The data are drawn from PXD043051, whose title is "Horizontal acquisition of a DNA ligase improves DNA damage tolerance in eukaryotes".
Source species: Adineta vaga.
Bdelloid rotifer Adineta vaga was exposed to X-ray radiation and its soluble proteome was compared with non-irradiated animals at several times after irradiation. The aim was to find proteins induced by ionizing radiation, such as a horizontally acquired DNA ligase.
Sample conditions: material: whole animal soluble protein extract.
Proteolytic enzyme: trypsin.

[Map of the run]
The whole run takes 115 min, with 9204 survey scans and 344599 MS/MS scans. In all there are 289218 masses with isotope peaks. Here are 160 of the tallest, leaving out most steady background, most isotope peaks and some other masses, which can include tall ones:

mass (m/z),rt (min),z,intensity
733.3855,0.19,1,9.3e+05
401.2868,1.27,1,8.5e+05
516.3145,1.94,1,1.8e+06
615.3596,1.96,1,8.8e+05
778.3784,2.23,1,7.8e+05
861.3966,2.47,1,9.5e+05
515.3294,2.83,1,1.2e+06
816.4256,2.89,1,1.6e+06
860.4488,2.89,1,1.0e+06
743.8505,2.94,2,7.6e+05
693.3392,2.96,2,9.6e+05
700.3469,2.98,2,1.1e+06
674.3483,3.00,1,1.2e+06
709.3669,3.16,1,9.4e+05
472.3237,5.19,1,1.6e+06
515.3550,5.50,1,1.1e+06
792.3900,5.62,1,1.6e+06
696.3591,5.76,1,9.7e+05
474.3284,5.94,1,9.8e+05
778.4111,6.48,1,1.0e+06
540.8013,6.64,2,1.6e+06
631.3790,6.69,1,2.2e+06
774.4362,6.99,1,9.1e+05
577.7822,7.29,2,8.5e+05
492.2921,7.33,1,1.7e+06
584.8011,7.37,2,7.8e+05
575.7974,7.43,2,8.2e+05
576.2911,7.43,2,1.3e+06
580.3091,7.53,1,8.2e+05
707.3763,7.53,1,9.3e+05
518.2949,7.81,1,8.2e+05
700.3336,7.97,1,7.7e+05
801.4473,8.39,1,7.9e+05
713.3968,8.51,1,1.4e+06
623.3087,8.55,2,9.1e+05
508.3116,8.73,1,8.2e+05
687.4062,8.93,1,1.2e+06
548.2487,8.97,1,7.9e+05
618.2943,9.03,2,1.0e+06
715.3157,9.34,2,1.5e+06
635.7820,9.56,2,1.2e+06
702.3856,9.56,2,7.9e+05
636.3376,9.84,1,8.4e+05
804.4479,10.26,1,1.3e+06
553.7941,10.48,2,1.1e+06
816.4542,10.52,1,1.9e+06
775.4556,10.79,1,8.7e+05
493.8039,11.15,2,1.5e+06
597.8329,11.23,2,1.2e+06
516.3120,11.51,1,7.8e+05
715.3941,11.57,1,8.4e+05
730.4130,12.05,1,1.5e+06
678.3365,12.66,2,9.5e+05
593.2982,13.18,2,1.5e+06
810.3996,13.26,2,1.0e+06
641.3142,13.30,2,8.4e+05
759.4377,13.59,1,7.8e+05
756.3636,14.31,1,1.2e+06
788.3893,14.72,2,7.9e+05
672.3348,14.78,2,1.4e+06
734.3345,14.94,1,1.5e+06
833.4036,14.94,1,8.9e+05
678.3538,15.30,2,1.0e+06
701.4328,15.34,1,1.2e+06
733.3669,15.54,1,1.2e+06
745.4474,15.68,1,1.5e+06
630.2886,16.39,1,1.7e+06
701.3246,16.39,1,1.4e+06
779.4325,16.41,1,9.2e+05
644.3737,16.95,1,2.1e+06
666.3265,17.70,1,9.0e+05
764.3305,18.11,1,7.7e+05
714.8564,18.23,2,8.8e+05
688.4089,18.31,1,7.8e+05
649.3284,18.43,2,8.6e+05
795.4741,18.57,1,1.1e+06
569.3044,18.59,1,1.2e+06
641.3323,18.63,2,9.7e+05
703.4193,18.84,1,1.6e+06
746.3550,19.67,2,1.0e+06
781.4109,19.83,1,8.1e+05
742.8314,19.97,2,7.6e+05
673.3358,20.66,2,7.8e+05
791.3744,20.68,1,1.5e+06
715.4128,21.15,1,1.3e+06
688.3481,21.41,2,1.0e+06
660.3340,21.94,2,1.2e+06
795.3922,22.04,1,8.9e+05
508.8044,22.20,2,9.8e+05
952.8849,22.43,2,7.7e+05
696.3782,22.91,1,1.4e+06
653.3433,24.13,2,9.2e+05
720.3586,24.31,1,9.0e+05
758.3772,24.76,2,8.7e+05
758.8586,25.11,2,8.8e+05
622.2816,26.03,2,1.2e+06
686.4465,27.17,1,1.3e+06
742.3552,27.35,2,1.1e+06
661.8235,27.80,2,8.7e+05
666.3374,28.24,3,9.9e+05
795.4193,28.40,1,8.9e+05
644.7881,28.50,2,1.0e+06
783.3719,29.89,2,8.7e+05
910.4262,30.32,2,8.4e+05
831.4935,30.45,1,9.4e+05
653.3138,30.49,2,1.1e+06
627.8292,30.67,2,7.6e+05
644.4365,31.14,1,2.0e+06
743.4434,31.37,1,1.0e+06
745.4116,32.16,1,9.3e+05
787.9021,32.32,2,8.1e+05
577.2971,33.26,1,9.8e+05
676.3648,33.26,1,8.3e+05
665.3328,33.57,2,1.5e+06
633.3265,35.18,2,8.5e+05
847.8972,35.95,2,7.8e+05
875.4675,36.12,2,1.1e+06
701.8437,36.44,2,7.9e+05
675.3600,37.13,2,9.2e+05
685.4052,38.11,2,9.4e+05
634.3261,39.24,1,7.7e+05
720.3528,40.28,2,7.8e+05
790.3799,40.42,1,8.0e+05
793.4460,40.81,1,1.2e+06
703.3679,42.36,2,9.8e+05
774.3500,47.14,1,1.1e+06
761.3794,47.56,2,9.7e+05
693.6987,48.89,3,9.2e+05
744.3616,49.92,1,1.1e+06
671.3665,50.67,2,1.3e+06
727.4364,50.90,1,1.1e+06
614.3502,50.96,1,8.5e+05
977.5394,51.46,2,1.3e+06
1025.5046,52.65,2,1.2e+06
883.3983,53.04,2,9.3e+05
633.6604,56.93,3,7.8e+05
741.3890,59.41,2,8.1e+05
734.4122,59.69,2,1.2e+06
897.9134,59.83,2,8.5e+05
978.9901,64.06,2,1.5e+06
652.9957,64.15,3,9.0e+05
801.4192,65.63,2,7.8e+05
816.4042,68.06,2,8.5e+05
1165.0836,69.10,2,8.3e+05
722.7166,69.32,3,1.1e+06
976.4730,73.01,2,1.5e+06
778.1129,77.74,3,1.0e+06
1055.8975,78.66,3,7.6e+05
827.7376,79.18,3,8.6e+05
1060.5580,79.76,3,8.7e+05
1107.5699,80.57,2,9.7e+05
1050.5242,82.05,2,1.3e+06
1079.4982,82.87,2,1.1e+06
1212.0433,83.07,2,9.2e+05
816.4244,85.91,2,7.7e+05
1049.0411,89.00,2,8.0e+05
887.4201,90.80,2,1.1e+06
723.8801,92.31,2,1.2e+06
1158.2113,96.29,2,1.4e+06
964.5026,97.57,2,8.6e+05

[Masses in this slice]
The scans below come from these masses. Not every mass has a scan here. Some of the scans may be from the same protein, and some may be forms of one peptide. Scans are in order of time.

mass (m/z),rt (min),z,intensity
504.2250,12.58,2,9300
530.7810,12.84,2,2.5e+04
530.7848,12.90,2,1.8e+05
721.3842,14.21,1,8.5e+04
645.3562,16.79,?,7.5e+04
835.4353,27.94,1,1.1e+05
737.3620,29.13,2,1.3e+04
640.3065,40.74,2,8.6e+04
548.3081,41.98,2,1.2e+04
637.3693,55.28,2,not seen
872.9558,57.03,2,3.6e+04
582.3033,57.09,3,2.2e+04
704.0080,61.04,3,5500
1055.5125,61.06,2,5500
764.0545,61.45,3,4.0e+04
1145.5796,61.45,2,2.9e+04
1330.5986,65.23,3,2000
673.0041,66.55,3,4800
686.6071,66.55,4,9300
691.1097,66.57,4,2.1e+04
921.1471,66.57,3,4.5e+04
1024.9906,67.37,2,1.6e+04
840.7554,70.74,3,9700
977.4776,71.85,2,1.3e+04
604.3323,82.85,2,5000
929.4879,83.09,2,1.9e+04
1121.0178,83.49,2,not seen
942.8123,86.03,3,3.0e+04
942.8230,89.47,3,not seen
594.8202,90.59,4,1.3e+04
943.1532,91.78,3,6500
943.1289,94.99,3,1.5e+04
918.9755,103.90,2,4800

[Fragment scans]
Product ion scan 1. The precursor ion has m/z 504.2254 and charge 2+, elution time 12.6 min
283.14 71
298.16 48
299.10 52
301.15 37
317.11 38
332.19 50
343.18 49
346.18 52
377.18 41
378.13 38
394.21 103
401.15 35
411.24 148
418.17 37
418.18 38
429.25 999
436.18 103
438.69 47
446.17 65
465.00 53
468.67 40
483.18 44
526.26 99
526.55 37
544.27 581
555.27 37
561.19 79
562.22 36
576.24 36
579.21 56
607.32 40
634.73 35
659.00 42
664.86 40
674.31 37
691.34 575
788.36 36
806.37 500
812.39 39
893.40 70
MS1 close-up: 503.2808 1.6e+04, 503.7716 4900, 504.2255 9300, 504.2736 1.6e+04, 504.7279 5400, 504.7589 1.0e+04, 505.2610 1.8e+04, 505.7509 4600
Ion assignments:
* 332.19 = y(3)
* 429.25 = y(4)
* 544.27 = y(5)
* 691.34 = y(6)
* 346.18 = y(6) 2+
* 806.37 = y(7)
* 893.40 = y(8)
* 317.11 = b(4)
* 579.21 = b(6)
* 411.24 = y(4)-H2O
* 526.26 = y(5)-H2O
* 674.31 = y(6)-NH3
* 788.36 = y(7)-H2O
* 438.69 = y(8)-NH3 2+
* 299.10 = b(4)-H2O
* 446.17 = b(5)-H2O
* 561.19 = b(6)-H2O
* 283.14 = int. PQG
* 378.13 = int. DFD
ID: GGSDFDPQGK
ID confidence: 0.99
Source protein: Glutamate dehydrogenase (EDS130_LOCUS9838, A0A813ZR96, Adineta ricciae)

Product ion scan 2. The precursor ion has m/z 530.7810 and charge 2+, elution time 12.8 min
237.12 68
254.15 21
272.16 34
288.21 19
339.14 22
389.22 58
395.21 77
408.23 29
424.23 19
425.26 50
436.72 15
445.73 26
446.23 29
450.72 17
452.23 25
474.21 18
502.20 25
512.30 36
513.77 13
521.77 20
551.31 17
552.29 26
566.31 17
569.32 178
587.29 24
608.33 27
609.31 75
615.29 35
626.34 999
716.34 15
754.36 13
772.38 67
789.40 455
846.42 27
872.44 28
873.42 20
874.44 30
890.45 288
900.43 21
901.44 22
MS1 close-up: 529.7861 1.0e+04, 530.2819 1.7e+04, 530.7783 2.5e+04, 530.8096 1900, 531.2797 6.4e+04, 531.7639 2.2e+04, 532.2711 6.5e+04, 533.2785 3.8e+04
Ion assignments:
* 288.21 = y(2)
* 425.26 = y(3)
* 512.30 = y(4)
* 569.32 = y(5)
* 626.34 = y(6)
* 789.40 = y(7)
* 395.21 = y(7) 2+
* 890.45 = y(8)
* 445.73 = y(8) 2+
* 272.16 = b(3)
* 408.23 = y(3)-NH3
* 551.31 = y(5)-H2O
* 552.29 = y(5)-NH3
* 608.33 = y(6)-H2O
* 609.31 = y(6)-NH3
* 772.38 = y(7)-NH3
* 872.44 = y(8)-H2O
* 873.42 = y(8)-NH3
* 436.72 = y(8)-H2O 2+
* 254.15 = b(3)-H2O
* 521.77 = parent-H2O 2+
* 339.14 = int. GGSH
* 446.23 = y(8) 2+ 13C
ID: GLTYGGSHIR
ID confidence: 0.99
Source protein: Glutamate dehydrogenase (EDS130_LOCUS9838, A0A813ZR96, Adineta ricciae)

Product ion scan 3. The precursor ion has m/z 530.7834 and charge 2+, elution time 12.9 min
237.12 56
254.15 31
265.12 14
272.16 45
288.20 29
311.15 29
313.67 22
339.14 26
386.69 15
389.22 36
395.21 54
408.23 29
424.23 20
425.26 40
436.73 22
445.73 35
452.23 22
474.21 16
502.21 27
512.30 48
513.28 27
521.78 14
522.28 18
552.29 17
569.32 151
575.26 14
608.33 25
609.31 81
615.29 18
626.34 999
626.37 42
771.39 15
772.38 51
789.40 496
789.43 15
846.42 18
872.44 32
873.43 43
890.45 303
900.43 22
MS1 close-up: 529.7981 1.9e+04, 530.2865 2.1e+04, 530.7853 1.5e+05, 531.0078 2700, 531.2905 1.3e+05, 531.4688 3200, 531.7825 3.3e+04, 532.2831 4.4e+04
The same precursor as scan 2 and at about the same time. The peaks in common include scan 2's y(3), y(4), y(5), y(6), y(7), y(7) 2+, y(8) and y(8) 2+.
Ion assignments:
* 288.20 = y(2)
* 425.26 = y(3)
* 512.30 = y(4)
* 569.32 = y(5)
* 626.34 = y(6)
* 313.67 = y(6) 2+
* 789.40 = y(7)
* 395.21 = y(7) 2+
* 890.45 = y(8)
* 445.73 = y(8) 2+
* 272.16 = b(3)
* 408.23 = y(3)-NH3
* 552.29 = y(5)-NH3
* 608.33 = y(6)-H2O
* 609.31 = y(6)-NH3
* 771.39 = y(7)-H2O
* 772.38 = y(7)-NH3
* 386.69 = y(7)-NH3 2+
* 872.44 = y(8)-H2O
* 873.43 = y(8)-NH3
* 436.73 = y(8)-H2O 2+
* 254.15 = b(3)-H2O
* 521.78 = parent-H2O 2+
* 237.12 = int. TY-CO
* 265.12 = int. TY
* 339.14 = int. GGSH
* 522.28 = parent-H2O 2+ 13C
ID: GLTYGGSHIR
ID confidence: 0.99
Source protein: Glutamate dehydrogenase (EDS130_LOCUS9838, A0A813ZR96, Adineta ricciae)

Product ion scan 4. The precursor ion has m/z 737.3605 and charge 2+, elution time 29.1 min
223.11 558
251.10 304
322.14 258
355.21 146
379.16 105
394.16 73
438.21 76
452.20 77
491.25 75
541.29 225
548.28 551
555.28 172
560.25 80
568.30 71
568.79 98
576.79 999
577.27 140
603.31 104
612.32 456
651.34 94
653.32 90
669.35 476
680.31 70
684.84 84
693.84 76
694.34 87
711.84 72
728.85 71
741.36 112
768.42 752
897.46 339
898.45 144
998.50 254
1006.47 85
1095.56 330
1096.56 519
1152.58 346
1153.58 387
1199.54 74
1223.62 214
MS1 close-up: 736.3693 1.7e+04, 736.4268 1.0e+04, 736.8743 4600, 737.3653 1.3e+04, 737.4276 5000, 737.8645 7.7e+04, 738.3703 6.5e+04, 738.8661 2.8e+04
Ion assignments: none made
ID: no peptide assigned

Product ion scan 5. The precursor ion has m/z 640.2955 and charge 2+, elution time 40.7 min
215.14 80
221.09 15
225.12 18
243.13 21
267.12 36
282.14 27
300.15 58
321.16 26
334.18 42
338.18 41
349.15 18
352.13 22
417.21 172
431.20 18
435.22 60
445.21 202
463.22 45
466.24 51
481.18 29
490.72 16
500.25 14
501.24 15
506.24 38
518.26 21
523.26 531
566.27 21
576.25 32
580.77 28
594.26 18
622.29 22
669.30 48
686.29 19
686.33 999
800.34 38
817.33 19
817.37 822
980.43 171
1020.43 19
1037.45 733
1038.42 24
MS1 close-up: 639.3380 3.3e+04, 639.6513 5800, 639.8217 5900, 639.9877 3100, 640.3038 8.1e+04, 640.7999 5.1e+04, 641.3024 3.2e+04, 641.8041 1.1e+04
Ion assignments:
* 338.18 = y(2)
* 466.24 = y(3)
* 523.26 = y(4)
* 686.33 = y(5)
* 980.43 = y(7)
* 490.72 = y(7) 2+
* 1037.45 = y(8)
* 243.13 = b(2)
* 300.15 = b(3)
* 594.26 = b(5)
* 321.16 = y(2)-NH3
* 506.24 = y(4)-NH3
* 669.30 = y(5)-NH3
* 1020.43 = y(8)-NH3
* 225.12 = b(2)-H2O
* 282.14 = b(3)-H2O
* 576.25 = b(5)-H2O
* 215.14 = a(2)
* 221.09 = int. YG
* 352.13 = int. GFM[+15.9949]
ID: EIGFM[+15.9949]YGQYR
ID confidence: 0.99
Source protein: Glutamate dehydrogenase (EDS130_LOCUS9838, A0A813ZR96, Adineta ricciae)

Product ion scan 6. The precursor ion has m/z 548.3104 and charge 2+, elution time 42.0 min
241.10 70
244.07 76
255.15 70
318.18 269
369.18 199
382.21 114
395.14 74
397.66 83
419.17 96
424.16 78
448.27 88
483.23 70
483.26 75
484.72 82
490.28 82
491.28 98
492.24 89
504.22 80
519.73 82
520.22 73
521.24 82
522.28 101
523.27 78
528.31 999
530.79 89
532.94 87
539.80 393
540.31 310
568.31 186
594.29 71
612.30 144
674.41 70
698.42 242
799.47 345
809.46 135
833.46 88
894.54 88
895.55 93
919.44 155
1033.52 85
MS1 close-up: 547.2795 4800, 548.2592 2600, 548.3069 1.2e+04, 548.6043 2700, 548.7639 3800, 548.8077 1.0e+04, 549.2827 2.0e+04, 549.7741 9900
Ion assignments:
* 318.18 = y(4)
* 528.31 = y(6)
* 698.42 = y(8)
* 799.47 = y(9)
* 568.31 = b(6)
* 894.54 = y(10)-H2O
* 540.31 = a(6)
* 539.80 = parent-NH3 2+
* 382.21 = int. PIGGG
ID: NS[-18.0106]LTGLPIGGGK
ID confidence: 0.30
Source protein: Glutamate dehydrogenase (EDS130_LOCUS9838, A0A813ZR96, Adineta ricciae), if the peptide is right

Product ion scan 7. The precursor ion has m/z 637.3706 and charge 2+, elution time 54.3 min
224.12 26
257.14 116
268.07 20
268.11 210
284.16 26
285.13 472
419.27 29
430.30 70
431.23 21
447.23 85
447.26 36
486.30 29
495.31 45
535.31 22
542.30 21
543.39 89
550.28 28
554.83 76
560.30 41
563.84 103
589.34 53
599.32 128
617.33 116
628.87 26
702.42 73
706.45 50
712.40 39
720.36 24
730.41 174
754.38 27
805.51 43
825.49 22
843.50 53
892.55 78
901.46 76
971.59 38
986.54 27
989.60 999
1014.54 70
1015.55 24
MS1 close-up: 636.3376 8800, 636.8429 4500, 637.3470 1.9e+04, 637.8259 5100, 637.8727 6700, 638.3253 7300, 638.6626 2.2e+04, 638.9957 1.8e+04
Ion assignments:
* 430.30 = y(4)
* 543.39 = y(5)
* 706.45 = y(6)
* 805.51 = y(7)
* 892.55 = y(8)
* 989.60 = y(9)
* 495.31 = y(9) 2+
* 563.84 = y(10) 2+
* 285.13 = b(2)
* 901.46 = b(8)
* 1014.54 = b(9)
* 971.59 = y(9)-H2O
* 486.30 = y(9)-H2O 2+
* 554.83 = y(10)-H2O 2+
* 550.28 = b(5)-H2O
* 257.14 = a(2)
* 986.54 = a(9)
* 628.87 = parent-NH3 2+
* 284.16 = int. PSV
* 447.23 = int. PSVY
* 447.26 = int. YLGI
* 617.33 = int. PSVYLG
ID: FHPSVYLGIIK
ID confidence: 0.99
Source protein: Glutamate dehydrogenase (EDS130_LOCUS9838, A0A813ZR96, Adineta ricciae)

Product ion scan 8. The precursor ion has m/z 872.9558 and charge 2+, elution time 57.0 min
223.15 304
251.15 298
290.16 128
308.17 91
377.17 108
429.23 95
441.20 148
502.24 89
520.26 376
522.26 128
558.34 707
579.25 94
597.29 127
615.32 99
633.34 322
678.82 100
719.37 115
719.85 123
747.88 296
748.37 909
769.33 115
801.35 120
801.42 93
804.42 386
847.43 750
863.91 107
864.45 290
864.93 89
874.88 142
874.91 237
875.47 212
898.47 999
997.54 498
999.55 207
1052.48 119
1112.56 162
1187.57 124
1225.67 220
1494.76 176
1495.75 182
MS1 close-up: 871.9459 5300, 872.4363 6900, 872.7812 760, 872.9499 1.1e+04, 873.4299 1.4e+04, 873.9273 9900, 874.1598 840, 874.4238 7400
Ion assignments:
* 558.34 = y(6)
* 801.42 = y(9)
* 898.47 = y(10)
* 997.54 = y(11)
* 1112.56 = y(12)
* 1225.67 = y(13)
* 719.37 = y(15) 2+
* 1494.76 = y(16)
* 747.88 = y(16) 2+
* 804.42 = y(17) 2+
* 251.15 = b(2)
* 308.17 = b(3)
* 520.26 = b(5)
* 633.34 = b(6)
* 748.37 = b(7)
* 847.43 = b(8)
* 1187.57 = b(12)
* 290.16 = b(3)-H2O
* 502.24 = b(5)-H2O
* 615.32 = b(6)-H2O
* 1495.75 = b(16)-H2O
* 223.15 = a(2)
* 864.45 = parent-NH3 2+
* 441.20 = int. PDID
ID: HIGPDIDVPAGDIGVGGR
ID confidence: 0.99
Source protein: Glutamate dehydrogenase (EDS130_LOCUS9838, A0A813ZR96, Adineta ricciae)

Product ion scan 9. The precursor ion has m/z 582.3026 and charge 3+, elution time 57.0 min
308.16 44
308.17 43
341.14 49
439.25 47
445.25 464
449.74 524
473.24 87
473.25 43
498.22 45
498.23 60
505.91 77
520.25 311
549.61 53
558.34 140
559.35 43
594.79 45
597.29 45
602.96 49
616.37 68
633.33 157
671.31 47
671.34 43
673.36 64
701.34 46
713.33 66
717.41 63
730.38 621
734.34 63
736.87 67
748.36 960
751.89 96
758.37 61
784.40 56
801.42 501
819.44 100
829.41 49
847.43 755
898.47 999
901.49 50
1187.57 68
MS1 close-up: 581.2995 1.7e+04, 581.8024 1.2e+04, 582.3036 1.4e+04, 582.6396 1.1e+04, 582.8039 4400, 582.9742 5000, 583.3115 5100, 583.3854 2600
Same neutral mass as scan 8, at another charge and at about the same time. The peaks in common include scan 8's b(5), b(6), b(7), b(8), b(12), y(6), y(9) and y(10).
Ion assignments:
* 445.25 = y(5)
* 558.34 = y(6)
* 673.36 = y(7)
* 730.38 = y(8)
* 801.42 = y(9)
* 898.47 = y(10)
* 449.74 = y(10) 2+
* 308.17 = b(3)
* 520.25 = b(5)
* 633.33 = b(6)
* 748.36 = b(7)
* 847.43 = b(8)
* 1187.57 = b(12)
* 784.40 = y(9)-NH3
* 308.16 = b(6)-H2O 2+
* 829.41 = b(8)-H2O
* 819.44 = a(8)
* 341.14 = int. PAGD
ID: HIGPDIDVPAGDIGVGGR
ID confidence: 0.99
Source protein: Glutamate dehydrogenase (EDS130_LOCUS9838, A0A813ZR96, Adineta ricciae)

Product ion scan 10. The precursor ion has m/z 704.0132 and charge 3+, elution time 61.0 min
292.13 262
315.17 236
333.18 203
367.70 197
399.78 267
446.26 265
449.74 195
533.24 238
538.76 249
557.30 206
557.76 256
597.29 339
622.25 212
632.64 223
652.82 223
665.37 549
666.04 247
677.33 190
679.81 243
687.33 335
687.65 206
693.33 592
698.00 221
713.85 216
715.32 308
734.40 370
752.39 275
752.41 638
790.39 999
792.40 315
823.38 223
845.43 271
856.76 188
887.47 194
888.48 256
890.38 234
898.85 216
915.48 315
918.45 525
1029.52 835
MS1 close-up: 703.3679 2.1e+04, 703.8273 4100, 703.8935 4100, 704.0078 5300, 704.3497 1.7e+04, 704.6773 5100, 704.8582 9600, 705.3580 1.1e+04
Ion assignments:
* 333.18 = y(3)
* 446.26 = y(4)
* 790.39 = y(7)
* 918.45 = y(8)
* 679.81 = y(11) 2+
* 665.37 = b(5)
* 752.41 = b(6)
* 915.48 = b(7)
* 1029.52 = b(8)
* 315.17 = y(3)-H2O
* 557.30 = y(5)-NH3
* 734.40 = b(6)-H2O
* 367.70 = b(6)-H2O 2+
* 887.47 = a(7)
* 698.00 = parent-H2O 3+
* 292.13 = int. YQ
ID: RFTFLSYNYQTDQIEGK
ID confidence: 0.99
Source protein: DUF4139 domain-containing protein (EDS130_LOCUS27843, A0A814ZUD3, Adineta ricciae)

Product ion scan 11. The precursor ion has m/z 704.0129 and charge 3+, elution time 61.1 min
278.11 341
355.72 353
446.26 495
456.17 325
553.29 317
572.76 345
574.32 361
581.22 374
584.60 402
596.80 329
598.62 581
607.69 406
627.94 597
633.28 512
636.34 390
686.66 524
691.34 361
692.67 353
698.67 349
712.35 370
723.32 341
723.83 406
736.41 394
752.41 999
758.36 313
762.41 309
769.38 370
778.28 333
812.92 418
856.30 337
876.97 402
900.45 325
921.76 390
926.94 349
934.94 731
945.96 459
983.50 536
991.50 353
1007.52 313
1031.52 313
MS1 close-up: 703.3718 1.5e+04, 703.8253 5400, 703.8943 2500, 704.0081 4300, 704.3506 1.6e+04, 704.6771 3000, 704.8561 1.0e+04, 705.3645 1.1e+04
Ion assignments:
* 446.26 = y(4)
* 574.32 = y(5)
* 723.32 = y(12) 2+
* 752.41 = b(6)
* 596.80 = b(9) 2+
* 900.45 = y(8)-H2O
ID: RFTFLSYNYQTDQIEGK
ID confidence: 0.90
Source protein: DUF4139 domain-containing protein (EDS130_LOCUS27843, A0A814ZUD3, Adineta ricciae)

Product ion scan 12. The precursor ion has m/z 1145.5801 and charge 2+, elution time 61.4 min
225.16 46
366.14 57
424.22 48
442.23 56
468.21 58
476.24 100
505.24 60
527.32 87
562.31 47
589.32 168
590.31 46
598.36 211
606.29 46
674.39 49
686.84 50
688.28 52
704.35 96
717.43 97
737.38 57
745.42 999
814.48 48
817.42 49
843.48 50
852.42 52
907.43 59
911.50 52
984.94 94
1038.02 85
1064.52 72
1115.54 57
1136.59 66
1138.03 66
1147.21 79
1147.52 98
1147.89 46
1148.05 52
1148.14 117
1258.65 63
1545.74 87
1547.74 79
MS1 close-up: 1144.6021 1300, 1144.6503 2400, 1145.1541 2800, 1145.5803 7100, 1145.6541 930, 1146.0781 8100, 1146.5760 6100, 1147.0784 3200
Ion assignments:
* 476.24 = y(4)
* 589.32 = y(5)
* 704.35 = y(6)
* 817.42 = y(7)
* 1545.74 = y(14)
* 527.32 = b(5)
* 598.36 = b(6)
* 745.42 = b(7)
* 737.38 = b(14) 2+
* 225.16 = b(2)-NH3
* 911.50 = b(9)-H2O
* 717.43 = a(7)
* 1136.59 = parent-H2O 2+
ID: LKGDIAFPSATENEIDIEEAK
ID confidence: 0.45
Also possible: LKGDIAFPSATENEIDLEEAK (0.45)
Source protein: Glutamate dehydrogenase (EDS130_LOCUS9838, A0A813ZR96, Adineta ricciae)

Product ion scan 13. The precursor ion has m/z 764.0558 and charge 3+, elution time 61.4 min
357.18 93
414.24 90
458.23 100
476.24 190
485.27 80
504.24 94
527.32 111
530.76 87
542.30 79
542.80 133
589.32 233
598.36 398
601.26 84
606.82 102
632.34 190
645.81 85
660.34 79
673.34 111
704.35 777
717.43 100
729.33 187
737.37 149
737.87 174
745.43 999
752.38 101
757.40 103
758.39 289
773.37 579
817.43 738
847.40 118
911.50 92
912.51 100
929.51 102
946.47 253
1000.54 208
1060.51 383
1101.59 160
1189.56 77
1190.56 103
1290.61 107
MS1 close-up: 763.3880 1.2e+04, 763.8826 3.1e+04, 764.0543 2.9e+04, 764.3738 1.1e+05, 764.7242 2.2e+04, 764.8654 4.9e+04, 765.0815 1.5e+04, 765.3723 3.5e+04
Ion assignments:
* 476.24 = y(4)
* 589.32 = y(5)
* 704.35 = y(6)
* 817.43 = y(7)
* 946.47 = y(8)
* 1060.51 = y(9)
* 530.76 = y(9) 2+
* 1189.56 = y(10)
* 1290.61 = y(11)
* 645.81 = y(11) 2+
* 773.37 = y(14) 2+
* 414.24 = b(4)
* 527.32 = b(5)
* 598.36 = b(6)
* 745.43 = b(7)
* 929.51 = b(9)
* 1000.54 = b(10)
* 1101.59 = b(11)
* 737.37 = b(14) 2+
* 458.23 = y(4)-H2O
* 911.50 = b(9)-H2O
* 542.30 = b(11)-H2O 2+
* 606.82 = b(12)-H2O 2+
* 717.43 = a(7)
* 357.18 = int. NEI
* 737.87 = b(14) 2+ 13C
* 912.51 = b(9)-H2O 13C
* 1190.56 = y(10) 13C
ID: LKGDIAFPSATENEIDIEEAK
ID confidence: 0.50
Also possible: LKGDIAFPSATENEIDLEEAK (0.50)
Source protein: Glutamate dehydrogenase (EDS130_LOCUS9838, A0A813ZR96, Adineta ricciae)

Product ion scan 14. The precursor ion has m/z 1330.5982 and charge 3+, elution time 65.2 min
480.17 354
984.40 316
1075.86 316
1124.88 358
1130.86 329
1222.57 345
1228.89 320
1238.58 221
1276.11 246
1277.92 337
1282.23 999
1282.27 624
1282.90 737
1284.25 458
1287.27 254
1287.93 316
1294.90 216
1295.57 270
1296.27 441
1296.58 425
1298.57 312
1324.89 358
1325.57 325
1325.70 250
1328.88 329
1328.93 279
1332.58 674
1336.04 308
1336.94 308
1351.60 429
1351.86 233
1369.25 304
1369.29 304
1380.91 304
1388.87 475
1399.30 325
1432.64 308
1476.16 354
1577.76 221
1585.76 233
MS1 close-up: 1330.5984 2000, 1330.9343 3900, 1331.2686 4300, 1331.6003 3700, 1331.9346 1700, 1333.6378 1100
Ion assignments: none made
ID: unknown

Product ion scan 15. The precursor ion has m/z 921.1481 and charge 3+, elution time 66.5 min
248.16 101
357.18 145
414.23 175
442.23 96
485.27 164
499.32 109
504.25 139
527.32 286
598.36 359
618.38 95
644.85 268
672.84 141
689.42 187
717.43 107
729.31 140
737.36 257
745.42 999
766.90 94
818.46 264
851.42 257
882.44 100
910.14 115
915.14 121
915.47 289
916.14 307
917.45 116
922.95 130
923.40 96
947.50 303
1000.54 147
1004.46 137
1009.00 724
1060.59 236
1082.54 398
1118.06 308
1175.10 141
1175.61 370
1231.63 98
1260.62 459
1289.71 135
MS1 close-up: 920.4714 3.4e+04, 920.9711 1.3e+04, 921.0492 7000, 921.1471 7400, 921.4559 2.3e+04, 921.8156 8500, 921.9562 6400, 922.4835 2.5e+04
Ion assignments:
* 248.16 = y(2)
* 618.38 = y(5)
* 689.42 = y(6)
* 818.46 = y(7)
* 947.50 = y(8)
* 1060.59 = y(9)
* 1175.61 = y(10)
* 644.85 = y(11) 2+
* 1009.00 = y(18) 2+
* 1082.54 = y(19) 2+
* 1118.06 = y(20) 2+
* 1260.62 = y(23) 2+
* 414.23 = b(4)
* 527.32 = b(5)
* 598.36 = b(6)
* 745.42 = b(7)
* 1000.54 = b(10)
* 672.84 = b(13) 2+
* 737.36 = b(14) 2+
* 851.42 = b(16) 2+
* 499.32 = a(5)
* 717.43 = a(7)
* 915.14 = parent-H2O 3+
* 915.47 = parent-NH3 3+
* 357.18 = int. NEI
ID: LKGDIAFPSATENEIDIEEAKELTK
ID confidence: 0.99
Source protein: Glutamate dehydrogenase (EDS130_LOCUS9838, A0A813ZR96, Adineta ricciae)

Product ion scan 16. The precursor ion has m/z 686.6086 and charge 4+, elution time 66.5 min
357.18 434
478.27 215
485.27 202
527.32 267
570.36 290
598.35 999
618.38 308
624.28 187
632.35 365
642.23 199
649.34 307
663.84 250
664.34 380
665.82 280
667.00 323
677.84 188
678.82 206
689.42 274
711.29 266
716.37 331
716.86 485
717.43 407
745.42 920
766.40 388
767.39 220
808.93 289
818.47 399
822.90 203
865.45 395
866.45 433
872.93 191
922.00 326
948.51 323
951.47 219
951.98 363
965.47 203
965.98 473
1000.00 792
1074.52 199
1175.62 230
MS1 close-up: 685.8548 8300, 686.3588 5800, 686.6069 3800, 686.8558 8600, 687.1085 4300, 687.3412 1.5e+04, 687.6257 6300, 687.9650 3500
Ion assignments:
* 618.38 = y(5)
* 689.42 = y(6)
* 818.47 = y(7)
* 1175.62 = y(10)
* 766.40 = y(13) 2+
* 951.47 = y(17) 2+
* 1000.00 = y(18) 2+
* 667.00 = y(18) 3+
* 527.32 = b(5)
* 598.35 = b(6)
* 745.42 = b(7)
* 663.84 = b(13) 2+
* 866.45 = b(24) 3+
* 570.36 = a(6)
* 717.43 = a(7)
* 357.18 = int. NEI
* 664.34 = b(13) 2+ 13C
* 951.98 = y(17) 2+ 13C
ID: LKGDIAFPSAT[-18.0106]ENEIDIEEAKELTK
ID confidence: 0.15
Also possible: LKGDIAFPS[-18.0106]ATENEIDIEEAKELTK (0.15); LKGDIAFPSATE[-18.0106]NEIDIEEAKELTK (0.10)
Source protein: Glutamate dehydrogenase (EDS130_LOCUS9838, A0A813ZR96, Adineta ricciae), if the peptide is right

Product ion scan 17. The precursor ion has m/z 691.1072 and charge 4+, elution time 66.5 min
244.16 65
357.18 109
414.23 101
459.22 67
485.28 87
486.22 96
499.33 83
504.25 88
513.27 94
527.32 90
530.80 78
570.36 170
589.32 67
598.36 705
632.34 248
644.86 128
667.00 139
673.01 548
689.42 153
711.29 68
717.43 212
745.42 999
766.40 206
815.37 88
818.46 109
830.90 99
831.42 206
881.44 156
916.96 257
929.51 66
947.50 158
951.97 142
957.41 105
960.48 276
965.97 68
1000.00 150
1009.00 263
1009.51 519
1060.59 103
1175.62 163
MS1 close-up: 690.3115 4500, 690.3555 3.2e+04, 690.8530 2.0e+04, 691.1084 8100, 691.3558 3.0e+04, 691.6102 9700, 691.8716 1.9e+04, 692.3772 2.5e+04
Same neutral mass as scan 15, in a different charge state and at about the same time. Recurring here: scan 15's b(7), y(6), y(7), y(8), y(9), y(10), y(11) 2+ and y(18) 2+.
Ion assignments:
* 689.42 = y(6)
* 818.46 = y(7)
* 947.50 = y(8)
* 1060.59 = y(9)
* 530.80 = y(9) 2+
* 1175.62 = y(10)
* 644.86 = y(11) 2+
* 766.40 = y(13) 2+
* 881.44 = y(15) 2+
* 916.96 = y(16) 2+
* 960.48 = y(17) 2+
* 1009.00 = y(18) 2+
* 673.01 = y(18) 3+
* 414.23 = b(4)
* 527.32 = b(5)
* 598.36 = b(6)
* 745.42 = b(7)
* 929.51 = b(9)
* 951.97 = y(17)-NH3 2+
* 1000.00 = y(18)-H2O 2+
* 499.33 = a(5)
* 570.36 = a(6)
* 717.43 = a(7)
* 357.18 = int. NEI
* 486.22 = int. ENEI
* 1009.51 = y(18) 2+ 13C
ID: LKGDIAFPSATENEIDIEEAKELTK
ID confidence: 0.99
Source protein: Glutamate dehydrogenase (EDS130_LOCUS9838, A0A813ZR96, Adineta ricciae)

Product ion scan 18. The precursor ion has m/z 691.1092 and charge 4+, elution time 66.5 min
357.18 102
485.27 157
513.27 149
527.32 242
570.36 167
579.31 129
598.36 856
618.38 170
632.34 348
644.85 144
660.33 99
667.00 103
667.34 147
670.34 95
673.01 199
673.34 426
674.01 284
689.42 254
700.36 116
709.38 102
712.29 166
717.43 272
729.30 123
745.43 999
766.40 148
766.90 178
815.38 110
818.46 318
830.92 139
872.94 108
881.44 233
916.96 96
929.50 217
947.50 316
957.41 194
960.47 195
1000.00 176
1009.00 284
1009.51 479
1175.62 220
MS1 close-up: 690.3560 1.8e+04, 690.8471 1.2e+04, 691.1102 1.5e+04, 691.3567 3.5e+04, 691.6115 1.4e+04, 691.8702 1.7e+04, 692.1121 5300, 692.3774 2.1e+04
The same precursor as scan 17 and at about the same time. Shared peaks include that scan's y(10), y(11) 2+, y(13) 2+, y(15) 2+, y(16) 2+, y(17) 2+, y(18) 2+ and y(18) 3+.
Ion assignments:
* 618.38 = y(5)
* 689.42 = y(6)
* 818.46 = y(7)
* 947.50 = y(8)
* 1175.62 = y(10)
* 644.85 = y(11) 2+
* 709.38 = y(12) 2+
* 766.40 = y(13) 2+
* 830.92 = y(14) 2+
* 881.44 = y(15) 2+
* 916.96 = y(16) 2+
* 960.47 = y(17) 2+
* 1009.00 = y(18) 2+
* 673.01 = y(18) 3+
* 527.32 = b(5)
* 598.36 = b(6)
* 745.43 = b(7)
* 929.50 = b(9)
* 579.31 = y(10)-H2O 2+
* 872.94 = y(15)-NH3 2+
* 1000.00 = y(18)-H2O 2+
* 570.36 = a(6)
* 717.43 = a(7)
* 357.18 = int. NEI
* 673.34 = y(18) 3+ 13C
* 766.90 = y(13) 2+ 13C
* 1009.51 = y(18) 2+ 13C
ID: LKGDIAFPSATENEIDIEEAKELTK
ID confidence: 0.99
Source protein: Glutamate dehydrogenase (EDS130_LOCUS9838, A0A813ZR96, Adineta ricciae)

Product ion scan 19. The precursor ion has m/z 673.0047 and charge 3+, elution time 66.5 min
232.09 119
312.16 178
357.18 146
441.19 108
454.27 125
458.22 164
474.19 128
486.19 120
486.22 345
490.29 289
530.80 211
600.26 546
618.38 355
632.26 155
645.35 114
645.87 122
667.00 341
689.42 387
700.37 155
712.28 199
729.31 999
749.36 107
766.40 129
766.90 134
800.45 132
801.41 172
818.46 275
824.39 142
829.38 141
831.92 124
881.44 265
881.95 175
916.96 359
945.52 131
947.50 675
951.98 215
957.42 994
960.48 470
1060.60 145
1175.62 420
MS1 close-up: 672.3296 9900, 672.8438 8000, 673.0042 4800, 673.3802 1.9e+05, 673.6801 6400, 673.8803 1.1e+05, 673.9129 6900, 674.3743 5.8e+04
Compared with scan 17, this peptide measures about 744.41 Da lighter. The two peak together, so the shorter may have broken off the longer in the ion source. Recurring here: that scan's y(8), y(9), y(9) 2+, y(10), y(13) 2+, y(15) 2+, y(16) 2+ and y(17) 2+.
Ion assignments:
* 490.29 = y(4)
* 618.38 = y(5)
* 689.42 = y(6)
* 818.46 = y(7)
* 947.50 = y(8)
* 1060.60 = y(9)
* 530.80 = y(9) 2+
* 1175.62 = y(10)
* 766.40 = y(13) 2+
* 881.44 = y(15) 2+
* 916.96 = y(16) 2+
* 960.48 = y(17) 2+
* 357.18 = b(4)
* 486.22 = b(5)
* 600.26 = b(6)
* 729.31 = b(7)
* 957.42 = b(9)
* 800.45 = y(7)-H2O
* 700.37 = y(12)-H2O 2+
* 712.28 = b(7)-NH3
* 824.39 = b(8)-H2O
* 458.22 = a(5)
* 667.00 = parent-H2O 3+
* 766.90 = y(13) 2+ 13C
ID: PSATENEIDIEEAKELTK
ID confidence: 0.99
Source protein: Glutamate dehydrogenase (EDS130_LOCUS9838, A0A813ZR96, Adineta ricciae)

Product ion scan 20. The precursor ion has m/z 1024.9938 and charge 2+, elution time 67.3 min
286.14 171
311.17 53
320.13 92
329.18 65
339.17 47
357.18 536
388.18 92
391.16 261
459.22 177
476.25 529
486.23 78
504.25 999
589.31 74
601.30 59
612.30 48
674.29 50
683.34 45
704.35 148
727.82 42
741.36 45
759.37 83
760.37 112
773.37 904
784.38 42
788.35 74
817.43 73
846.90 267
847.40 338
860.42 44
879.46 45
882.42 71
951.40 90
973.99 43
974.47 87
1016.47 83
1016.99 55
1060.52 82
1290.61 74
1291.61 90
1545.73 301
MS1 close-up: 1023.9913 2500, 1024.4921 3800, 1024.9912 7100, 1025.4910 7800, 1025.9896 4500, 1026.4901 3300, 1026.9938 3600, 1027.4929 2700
Ion assignments:
* 704.35 = y(6)
* 817.43 = y(7)
* 1060.52 = y(9)
* 1290.61 = y(11)
* 1545.73 = y(14)
* 773.37 = y(14) 2+
* 846.90 = y(15) 2+
* 882.42 = y(16) 2+
* 286.14 = b(3)
* 357.18 = b(4)
* 504.25 = b(5)
* 601.30 = b(6)
* 759.37 = b(8)
* 860.42 = b(9)
* 329.18 = y(3)-H2O
* 339.17 = b(4)-H2O
* 741.36 = b(8)-H2O
* 1016.47 = parent-NH3 2+
* 847.40 = y(15) 2+ 13C
* 1291.61 = y(11) 13C
ID: GDIAFPSATENEIDIEEAK
ID confidence: 0.50
Also possible: GDIAFPSATENEIDLEEAK (0.50)
Source protein: Glutamate dehydrogenase (EDS130_LOCUS9838, A0A813ZR96, Adineta ricciae)

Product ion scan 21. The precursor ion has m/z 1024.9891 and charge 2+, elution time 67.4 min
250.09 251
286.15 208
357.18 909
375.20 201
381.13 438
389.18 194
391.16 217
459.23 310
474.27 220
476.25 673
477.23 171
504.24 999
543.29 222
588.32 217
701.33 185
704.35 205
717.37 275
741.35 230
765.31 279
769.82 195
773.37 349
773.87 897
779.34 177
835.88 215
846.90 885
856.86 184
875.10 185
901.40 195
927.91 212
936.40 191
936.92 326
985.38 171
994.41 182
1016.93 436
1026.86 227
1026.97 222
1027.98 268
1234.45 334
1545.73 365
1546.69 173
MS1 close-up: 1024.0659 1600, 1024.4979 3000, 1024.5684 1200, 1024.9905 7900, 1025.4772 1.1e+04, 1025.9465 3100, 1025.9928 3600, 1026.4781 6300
Ion assignments:
* 704.35 = y(6)
* 1545.73 = y(14)
* 773.37 = y(14) 2+
* 846.90 = y(15) 2+
* 357.18 = b(4)
* 504.24 = b(5)
* 741.35 = b(8)-H2O
* 476.25 = a(5)
ID: GDIAFPSATENEIDIEEAK
ID confidence: 0.30
Also possible: GDIAFPSATENEIDLEEAK (0.30)
Source protein: Glutamate dehydrogenase (EDS130_LOCUS9838, A0A813ZR96, Adineta ricciae), if the peptide is right

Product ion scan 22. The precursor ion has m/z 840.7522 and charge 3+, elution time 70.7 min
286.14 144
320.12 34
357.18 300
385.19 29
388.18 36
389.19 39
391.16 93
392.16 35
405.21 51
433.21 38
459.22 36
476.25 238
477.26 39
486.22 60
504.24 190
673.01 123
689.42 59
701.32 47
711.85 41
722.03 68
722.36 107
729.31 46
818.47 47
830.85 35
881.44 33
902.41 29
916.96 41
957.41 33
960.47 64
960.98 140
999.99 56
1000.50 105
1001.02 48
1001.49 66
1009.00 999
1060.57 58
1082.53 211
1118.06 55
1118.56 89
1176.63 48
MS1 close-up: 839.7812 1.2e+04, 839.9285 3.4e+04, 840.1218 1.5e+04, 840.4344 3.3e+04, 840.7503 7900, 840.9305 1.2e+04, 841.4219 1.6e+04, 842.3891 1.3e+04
Relative to scan 17, this peptide measures about 241.16 Da lighter. The peaks in common include scan 17's y(6), y(7), y(9), y(15) 2+, y(16) 2+, y(17) 2+ and y(18) 2+.
Ion assignments:
* 689.42 = y(6)
* 818.47 = y(7)
* 1060.57 = y(9)
* 881.44 = y(15) 2+
* 916.96 = y(16) 2+
* 960.47 = y(17) 2+
* 1009.00 = y(18) 2+
* 1082.53 = y(19) 2+
* 1118.06 = y(20) 2+
* 286.14 = b(3)
* 357.18 = b(4)
* 504.24 = b(5)
* 999.99 = y(18)-H2O 2+
* 1000.50 = y(18)-NH3 2+
* 476.25 = a(5)
* 486.22 = int. ENEI
* 960.98 = y(17) 2+ 13C
* 1118.56 = y(20) 2+ 13C
ID: GDIAFPSATENEIDIEEAKELTK
ID confidence: 0.90
Source protein: Glutamate dehydrogenase (EDS130_LOCUS9838, A0A813ZR96, Adineta ricciae)

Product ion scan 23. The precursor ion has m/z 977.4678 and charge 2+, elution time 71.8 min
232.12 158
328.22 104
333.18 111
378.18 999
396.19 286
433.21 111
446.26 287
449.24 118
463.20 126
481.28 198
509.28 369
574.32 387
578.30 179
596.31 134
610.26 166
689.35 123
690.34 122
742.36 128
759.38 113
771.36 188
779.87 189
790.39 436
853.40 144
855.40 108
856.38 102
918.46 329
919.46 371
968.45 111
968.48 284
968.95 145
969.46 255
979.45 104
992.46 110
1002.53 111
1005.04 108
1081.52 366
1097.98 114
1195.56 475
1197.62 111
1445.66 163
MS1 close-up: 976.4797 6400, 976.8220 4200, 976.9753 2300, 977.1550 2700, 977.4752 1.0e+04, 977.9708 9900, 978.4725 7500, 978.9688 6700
Relative to scan 11, this peptide measures about 156.10 Da lighter. Recurring here: that scan's y(4) and y(5). Shifted by that mass: that scan's b(6) to 596.31 (b(5) here).
Ion assignments:
* 333.18 = y(3)
* 446.26 = y(4)
* 574.32 = y(5)
* 689.35 = y(6)
* 790.39 = y(7)
* 918.46 = y(8)
* 1081.52 = y(9)
* 1195.56 = y(10)
* 1445.66 = y(12)
* 779.87 = y(13) 2+
* 853.40 = y(14) 2+
* 396.19 = b(3)
* 509.28 = b(4)
* 596.31 = b(5)
* 759.38 = b(6)
* 771.36 = y(13)-NH3 2+
* 378.18 = b(3)-H2O
* 578.30 = b(5)-H2O
* 855.40 = b(7)-H2O
* 856.38 = b(7)-NH3
* 481.28 = a(4)
* 968.45 = parent-H2O 2+
* 968.95 = parent-NH3 2+
* 919.46 = y(8) 13C
* 969.46 = parent-NH3 2+ 13C
ID: FTFLSYNYQTDQIEGK
ID confidence: 0.99
Source protein: DUF4139 domain-containing protein (EDS130_LOCUS27843, A0A814ZUD3, Adineta ricciae)

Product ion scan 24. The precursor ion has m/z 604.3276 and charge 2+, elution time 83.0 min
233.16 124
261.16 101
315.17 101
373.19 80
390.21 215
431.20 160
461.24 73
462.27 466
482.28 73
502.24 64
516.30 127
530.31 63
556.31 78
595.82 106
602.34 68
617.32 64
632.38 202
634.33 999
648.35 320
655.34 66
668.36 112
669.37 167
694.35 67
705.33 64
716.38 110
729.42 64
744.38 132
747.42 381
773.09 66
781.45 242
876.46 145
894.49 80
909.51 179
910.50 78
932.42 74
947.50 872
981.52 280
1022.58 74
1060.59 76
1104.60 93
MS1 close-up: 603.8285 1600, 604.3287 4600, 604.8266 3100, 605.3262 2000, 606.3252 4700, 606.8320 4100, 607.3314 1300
Ion assignments:
* 390.21 = y(3)
* 634.33 = y(5)
* 747.42 = y(6)
* 876.46 = y(7)
* 947.50 = y(8)
* 1060.59 = y(9)
* 261.16 = b(2)
* 461.24 = b(4)
* 373.19 = y(3)-NH3
* 556.31 = b(5)-H2O
* 233.16 = a(2)
* 595.82 = parent-NH3 2+
* 431.20 = int. PFW
ID: FLAELPFWGK
ID confidence: 0.95
Source protein: BTB domain-containing protein (XAT740_LOCUS50598, A0A816CNY2, Adineta ricciae)

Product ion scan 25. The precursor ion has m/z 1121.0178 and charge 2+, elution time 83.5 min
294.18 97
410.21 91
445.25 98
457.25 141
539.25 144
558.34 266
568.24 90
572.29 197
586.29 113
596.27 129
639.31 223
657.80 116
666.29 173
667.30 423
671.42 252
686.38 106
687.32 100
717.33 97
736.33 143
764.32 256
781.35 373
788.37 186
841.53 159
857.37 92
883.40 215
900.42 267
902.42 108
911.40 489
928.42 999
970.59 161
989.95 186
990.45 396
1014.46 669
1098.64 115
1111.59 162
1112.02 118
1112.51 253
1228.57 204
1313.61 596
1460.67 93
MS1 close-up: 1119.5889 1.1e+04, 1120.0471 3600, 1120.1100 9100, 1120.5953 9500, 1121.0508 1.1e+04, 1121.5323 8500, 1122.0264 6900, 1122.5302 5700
Ion assignments:
* 294.18 = y(2)
* 457.25 = y(3)
* 586.29 = y(4)
* 717.33 = y(5)
* 788.37 = y(6)
* 1014.46 = y(8)
* 1313.61 = y(11)
* 1460.67 = y(12)
* 989.95 = y(17) 2+
* 410.21 = b(3)
* 539.25 = b(4)
* 596.27 = b(5)
* 667.30 = b(6)
* 781.35 = b(7)
* 928.42 = b(8)
* 764.32 = b(7)-NH3
* 911.40 = b(8)-NH3
* 639.31 = a(6)
* 900.42 = a(8)
* 1112.02 = parent-H2O 2+
* 1112.51 = parent-NH3 2+
* 990.45 = y(17) 2+ 13C
ID: YVFEGANFPTTPEAMEYFK
ID confidence: 0.99
Source protein: Glutamate dehydrogenase (EDS130_LOCUS9838, A0A813ZR96, Adineta ricciae)

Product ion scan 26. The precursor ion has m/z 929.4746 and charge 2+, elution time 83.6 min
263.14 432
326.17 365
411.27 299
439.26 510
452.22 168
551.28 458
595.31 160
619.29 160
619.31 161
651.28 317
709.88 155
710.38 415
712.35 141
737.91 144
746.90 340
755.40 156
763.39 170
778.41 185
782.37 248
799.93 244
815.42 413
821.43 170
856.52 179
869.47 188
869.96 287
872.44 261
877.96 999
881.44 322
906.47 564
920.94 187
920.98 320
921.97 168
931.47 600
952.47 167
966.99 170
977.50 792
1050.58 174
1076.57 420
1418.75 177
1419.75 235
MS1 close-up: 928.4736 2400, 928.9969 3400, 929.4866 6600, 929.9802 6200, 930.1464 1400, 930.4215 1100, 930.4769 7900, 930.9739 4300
Ion assignments:
* 551.28 = y(5)
* 778.41 = y(7)
* 906.47 = y(9)
* 977.50 = y(10)
* 1076.57 = y(11)
* 782.37 = b(7)
* 881.44 = b(8)
* 952.47 = b(9)
* 651.28 = b(6)-H2O
ID: YGLGYDLVAGANIAGFEK
ID confidence: 0.90
Source protein: Glutamate dehydrogenase (EDS130_LOCUS9838, A0A813ZR96, Adineta ricciae)

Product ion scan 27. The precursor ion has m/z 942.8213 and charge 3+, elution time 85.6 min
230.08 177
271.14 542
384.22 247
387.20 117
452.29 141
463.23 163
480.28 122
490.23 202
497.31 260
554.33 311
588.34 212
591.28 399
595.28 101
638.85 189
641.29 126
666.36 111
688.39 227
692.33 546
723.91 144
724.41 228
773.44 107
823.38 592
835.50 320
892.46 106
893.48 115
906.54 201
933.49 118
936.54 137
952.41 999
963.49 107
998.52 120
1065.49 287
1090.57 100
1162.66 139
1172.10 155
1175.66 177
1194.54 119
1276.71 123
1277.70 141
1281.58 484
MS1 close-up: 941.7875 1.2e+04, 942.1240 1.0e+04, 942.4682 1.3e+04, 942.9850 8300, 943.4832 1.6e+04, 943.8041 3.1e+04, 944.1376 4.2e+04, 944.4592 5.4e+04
Ion assignments:
* 463.23 = y(4)
* 591.28 = y(5)
* 692.33 = y(6)
* 823.38 = y(7)
* 952.41 = y(8)
* 1065.49 = y(9)
* 1194.54 = y(10)
* 1281.58 = y(11)
* 641.29 = y(11) 2+
* 271.14 = b(3)
* 384.22 = b(4)
* 497.31 = b(5)
* 554.33 = b(6)
* 835.50 = b(9)
* 906.54 = b(10)
* 1162.66 = b(13)
* 1276.71 = b(15)
* 480.28 = b(5)-NH3
* 1277.70 = b(15) 13C
ID: NGVILGPAIAANAGGVAVSELEMTQNSSR
ID confidence: 0.99
Source protein: Glutamate dehydrogenase (EDS130_LOCUS9838, A0A813ZR96, Adineta ricciae)

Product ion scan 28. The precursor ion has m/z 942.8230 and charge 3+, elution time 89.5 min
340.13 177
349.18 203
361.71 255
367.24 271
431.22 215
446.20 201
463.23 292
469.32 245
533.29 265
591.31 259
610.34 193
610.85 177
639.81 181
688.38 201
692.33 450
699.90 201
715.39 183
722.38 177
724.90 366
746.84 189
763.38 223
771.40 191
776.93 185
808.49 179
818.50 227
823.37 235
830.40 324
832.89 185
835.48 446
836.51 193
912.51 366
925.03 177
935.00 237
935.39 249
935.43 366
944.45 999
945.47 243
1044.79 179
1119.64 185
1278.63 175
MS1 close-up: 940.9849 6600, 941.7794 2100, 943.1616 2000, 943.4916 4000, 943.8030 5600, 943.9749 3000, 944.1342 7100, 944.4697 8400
The same precursor as scan 27, but 4 min later. Shared peaks include scan 27's b(9), y(4), y(6) and y(7).
Ion assignments:
* 349.18 = y(3)
* 463.23 = y(4)
* 692.33 = y(6)
* 823.37 = y(7)
* 832.89 = y(16) 2+
* 1278.63 = y(26) 2+
* 835.48 = b(9)
* 446.20 = y(4)-NH3
* 935.39 = y(8)-NH3
ID: NGVILGPAIAANAGGVAVSELEMTQNSSR
ID confidence: 0.60
Source protein: Glutamate dehydrogenase (EDS130_LOCUS9838, A0A813ZR96, Adineta ricciae), if the peptide is right

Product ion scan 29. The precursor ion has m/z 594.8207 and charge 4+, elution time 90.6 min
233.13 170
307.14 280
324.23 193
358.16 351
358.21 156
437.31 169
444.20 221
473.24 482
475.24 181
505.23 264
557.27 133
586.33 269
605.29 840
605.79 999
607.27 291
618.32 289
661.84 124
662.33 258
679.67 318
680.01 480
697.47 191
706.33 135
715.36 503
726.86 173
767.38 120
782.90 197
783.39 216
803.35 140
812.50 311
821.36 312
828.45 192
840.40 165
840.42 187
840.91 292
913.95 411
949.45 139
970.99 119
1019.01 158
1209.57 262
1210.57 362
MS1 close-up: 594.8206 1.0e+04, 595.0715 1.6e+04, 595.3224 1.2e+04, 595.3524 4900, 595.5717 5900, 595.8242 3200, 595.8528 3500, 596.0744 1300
Ion assignments: none made
ID: unidentified

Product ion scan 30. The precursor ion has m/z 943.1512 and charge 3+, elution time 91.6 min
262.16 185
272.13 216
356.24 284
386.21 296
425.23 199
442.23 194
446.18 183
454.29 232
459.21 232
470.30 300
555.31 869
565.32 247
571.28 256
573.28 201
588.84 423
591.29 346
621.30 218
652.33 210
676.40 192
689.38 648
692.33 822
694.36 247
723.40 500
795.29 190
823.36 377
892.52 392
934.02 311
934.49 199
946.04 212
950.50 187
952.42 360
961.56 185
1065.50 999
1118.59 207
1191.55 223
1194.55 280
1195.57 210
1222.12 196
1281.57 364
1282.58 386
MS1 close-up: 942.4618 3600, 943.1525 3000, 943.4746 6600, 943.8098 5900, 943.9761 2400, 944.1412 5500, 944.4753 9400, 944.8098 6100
Relative to scan 27, the neutral mass is about 0.99 Da heavier. The peaks in common include scan 27's y(5), y(6), y(7), y(8), y(9), y(10) and y(11). Shifted by that mass: scan 27's b(3) to 272.13, b(6) to 555.31.
Ion assignments:
* 262.16 = y(2)
* 591.29 = y(5)
* 692.33 = y(6)
* 823.36 = y(7)
* 952.42 = y(8)
* 1065.50 = y(9)
* 1194.55 = y(10)
* 1281.57 = y(11)
* 1222.12 = y(25) 2+
* 272.13 = b(3)
* 555.31 = b(6)
* 723.40 = b(8)
* 573.28 = y(5)-H2O
* 459.21 = int. SELE
* 1282.58 = y(11) 13C
ID: N[+0.9840]GVILGPAIAANAGGVAVSELEMTQNSSR
ID confidence: 0.85
Source protein: Glutamate dehydrogenase (EDS130_LOCUS9838, A0A813ZR96, Adineta ricciae)

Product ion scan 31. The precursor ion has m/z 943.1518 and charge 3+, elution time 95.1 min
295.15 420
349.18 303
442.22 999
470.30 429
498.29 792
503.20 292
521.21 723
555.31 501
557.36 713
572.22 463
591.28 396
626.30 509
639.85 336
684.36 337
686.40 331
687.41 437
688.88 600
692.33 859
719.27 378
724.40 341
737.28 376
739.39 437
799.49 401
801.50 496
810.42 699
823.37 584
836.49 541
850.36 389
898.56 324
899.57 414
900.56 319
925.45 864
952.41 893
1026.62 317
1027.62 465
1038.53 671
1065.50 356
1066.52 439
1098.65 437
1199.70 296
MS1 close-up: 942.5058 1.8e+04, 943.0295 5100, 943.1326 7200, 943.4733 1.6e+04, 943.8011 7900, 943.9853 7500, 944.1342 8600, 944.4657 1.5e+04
Same precursor as scan 30, but 4 min later. Recurring here: scan 30's y(5), y(6), y(7), y(8) and y(9).
Ion assignments:
* 349.18 = y(3)
* 591.28 = y(5)
* 692.33 = y(6)
* 823.37 = y(7)
* 952.41 = y(8)
* 1065.50 = y(9)
* 925.45 = y(18) 2+
* 498.29 = b(5)
* 836.49 = b(9)
* 470.30 = a(5)
ID: N[+0.9840]GVILGPAIAANAGGVAVSELEMTQNSSR
ID confidence: 0.85
Source protein: Glutamate dehydrogenase (EDS130_LOCUS9838, A0A813ZR96, Adineta ricciae)

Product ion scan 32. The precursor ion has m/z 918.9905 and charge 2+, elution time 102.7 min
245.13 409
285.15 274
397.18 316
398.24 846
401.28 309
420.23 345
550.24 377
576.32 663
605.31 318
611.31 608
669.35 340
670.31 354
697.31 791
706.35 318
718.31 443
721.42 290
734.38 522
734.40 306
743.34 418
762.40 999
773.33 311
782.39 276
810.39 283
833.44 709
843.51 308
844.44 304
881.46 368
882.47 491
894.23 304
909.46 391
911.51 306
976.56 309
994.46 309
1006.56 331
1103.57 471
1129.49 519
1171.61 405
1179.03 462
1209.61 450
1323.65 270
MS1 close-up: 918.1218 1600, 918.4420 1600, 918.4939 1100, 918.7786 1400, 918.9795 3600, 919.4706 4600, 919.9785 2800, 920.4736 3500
Ion assignments:
* 420.23 = y(3)
* 576.32 = y(5)
* 762.40 = y(6)
* 833.44 = y(7)
* 1103.57 = y(10)
* 1323.65 = y(12)
* 734.40 = b(7)
ID: TIVLSGYGNVAWGVC[+57.0215]IK
ID confidence: 0.90
Source protein: Glutamate dehydrogenase (EDS130_LOCUS9838, A0A813ZR96, Adineta ricciae)

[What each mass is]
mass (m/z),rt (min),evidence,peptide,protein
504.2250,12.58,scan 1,GGSDFDPQGK,Glutamate dehydrogenase (A0A813ZR96)
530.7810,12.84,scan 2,GLTYGGSHIR,Glutamate dehydrogenase (A0A813ZR96)
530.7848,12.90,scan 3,GLTYGGSHIR,Glutamate dehydrogenase (A0A813ZR96)
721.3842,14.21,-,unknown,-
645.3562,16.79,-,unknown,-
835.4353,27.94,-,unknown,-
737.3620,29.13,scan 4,unknown,-
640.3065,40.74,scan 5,EIGFM[+15.9949]YGQYR,Glutamate dehydrogenase (A0A813ZR96)
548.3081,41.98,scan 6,NS[-18.0106]LTGLPIGGGK (only a guess),"Glutamate dehydrogenase (A0A813ZR96), if the peptide is right"
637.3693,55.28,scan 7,FHPSVYLGIIK,Glutamate dehydrogenase (A0A813ZR96)
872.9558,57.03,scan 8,HIGPDIDVPAGDIGVGGR,Glutamate dehydrogenase (A0A813ZR96)
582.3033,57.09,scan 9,HIGPDIDVPAGDIGVGGR,Glutamate dehydrogenase (A0A813ZR96)
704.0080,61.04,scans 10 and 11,RFTFLSYNYQTDQIEGK,DUF4139 domain-containing protein (A0A814ZUD3)
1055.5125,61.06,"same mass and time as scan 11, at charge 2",RFTFLSYNYQTDQIEGK,DUF4139 domain-containing protein (A0A814ZUD3)
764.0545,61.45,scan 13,LKGDIAFPSATENEIDIEEAK (I or L uncertain),Glutamate dehydrogenase (A0A813ZR96)
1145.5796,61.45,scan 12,LKGDIAFPSATENEIDIEEAK (I or L uncertain),Glutamate dehydrogenase (A0A813ZR96)
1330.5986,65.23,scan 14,unknown,-
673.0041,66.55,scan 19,PSATENEIDIEEAKELTK,Glutamate dehydrogenase (A0A813ZR96)
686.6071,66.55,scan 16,LKGDIAFPSAT[-18.0106]ENEIDIEEAKELTK (only a guess),"Glutamate dehydrogenase (A0A813ZR96), if the peptide is right"
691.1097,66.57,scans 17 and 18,LKGDIAFPSATENEIDIEEAKELTK,Glutamate dehydrogenase (A0A813ZR96)
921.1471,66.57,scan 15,LKGDIAFPSATENEIDIEEAKELTK,Glutamate dehydrogenase (A0A813ZR96)
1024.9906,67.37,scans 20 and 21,GDIAFPSATENEIDIEEAK (I or L uncertain),Glutamate dehydrogenase (A0A813ZR96)
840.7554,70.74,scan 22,GDIAFPSATENEIDIEEAKELTK,Glutamate dehydrogenase (A0A813ZR96)
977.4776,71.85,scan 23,FTFLSYNYQTDQIEGK,DUF4139 domain-containing protein (A0A814ZUD3)
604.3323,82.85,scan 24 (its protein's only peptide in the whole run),FLAELPFWGK,BTB domain-containing protein (A0A816CNY2) (rests on one peptide)
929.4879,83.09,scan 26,YGLGYDLVAGANIAGFEK,Glutamate dehydrogenase (A0A813ZR96)
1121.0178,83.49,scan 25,YVFEGANFPTTPEAMEYFK,Glutamate dehydrogenase (A0A813ZR96)
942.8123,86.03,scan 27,NGVILGPAIAANAGGVAVSELEMTQNSSR,Glutamate dehydrogenase (A0A813ZR96)
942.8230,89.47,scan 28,NGVILGPAIAANAGGVAVSELEMTQNSSR (uncertain),"Glutamate dehydrogenase (A0A813ZR96), if the peptide is right"
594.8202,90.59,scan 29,unknown,-
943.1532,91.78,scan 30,N[+0.9840]GVILGPAIAANAGGVAVSELEMTQNSSR,Glutamate dehydrogenase (A0A813ZR96)
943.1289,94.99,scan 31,N[+0.9840]GVILGPAIAANAGGVAVSELEMTQNSSR,Glutamate dehydrogenase (A0A813ZR96)
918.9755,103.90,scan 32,TIVLSGYGNVAWGVC[+57.0215]IK,Glutamate dehydrogenase (A0A813ZR96)

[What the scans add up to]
- Scans 1, 2, 3, 5, 7, 8, 9, 12, 13, 15, 17, 18, 19, 20, 22, 25, 26, 27, 30, 31 and 32: 14 peptides of Glutamate dehydrogenase (EDS130_LOCUS9838, A0A813ZR96, Adineta ricciae). These scans cover residues 96-106, 128-137, 156-183, 198-207, 234-250, 314-338, 343-361, 363-391 and 421-438 of its 449 residues. Scans 6, 16, 21 and 28 may belong here too.
- Scans 10, 11 and 23: 2 peptides of DUF4139 domain-containing protein (EDS130_LOCUS27843, A0A814ZUD3, Adineta ricciae). These scans cover residues 482-498 of its 570 residues.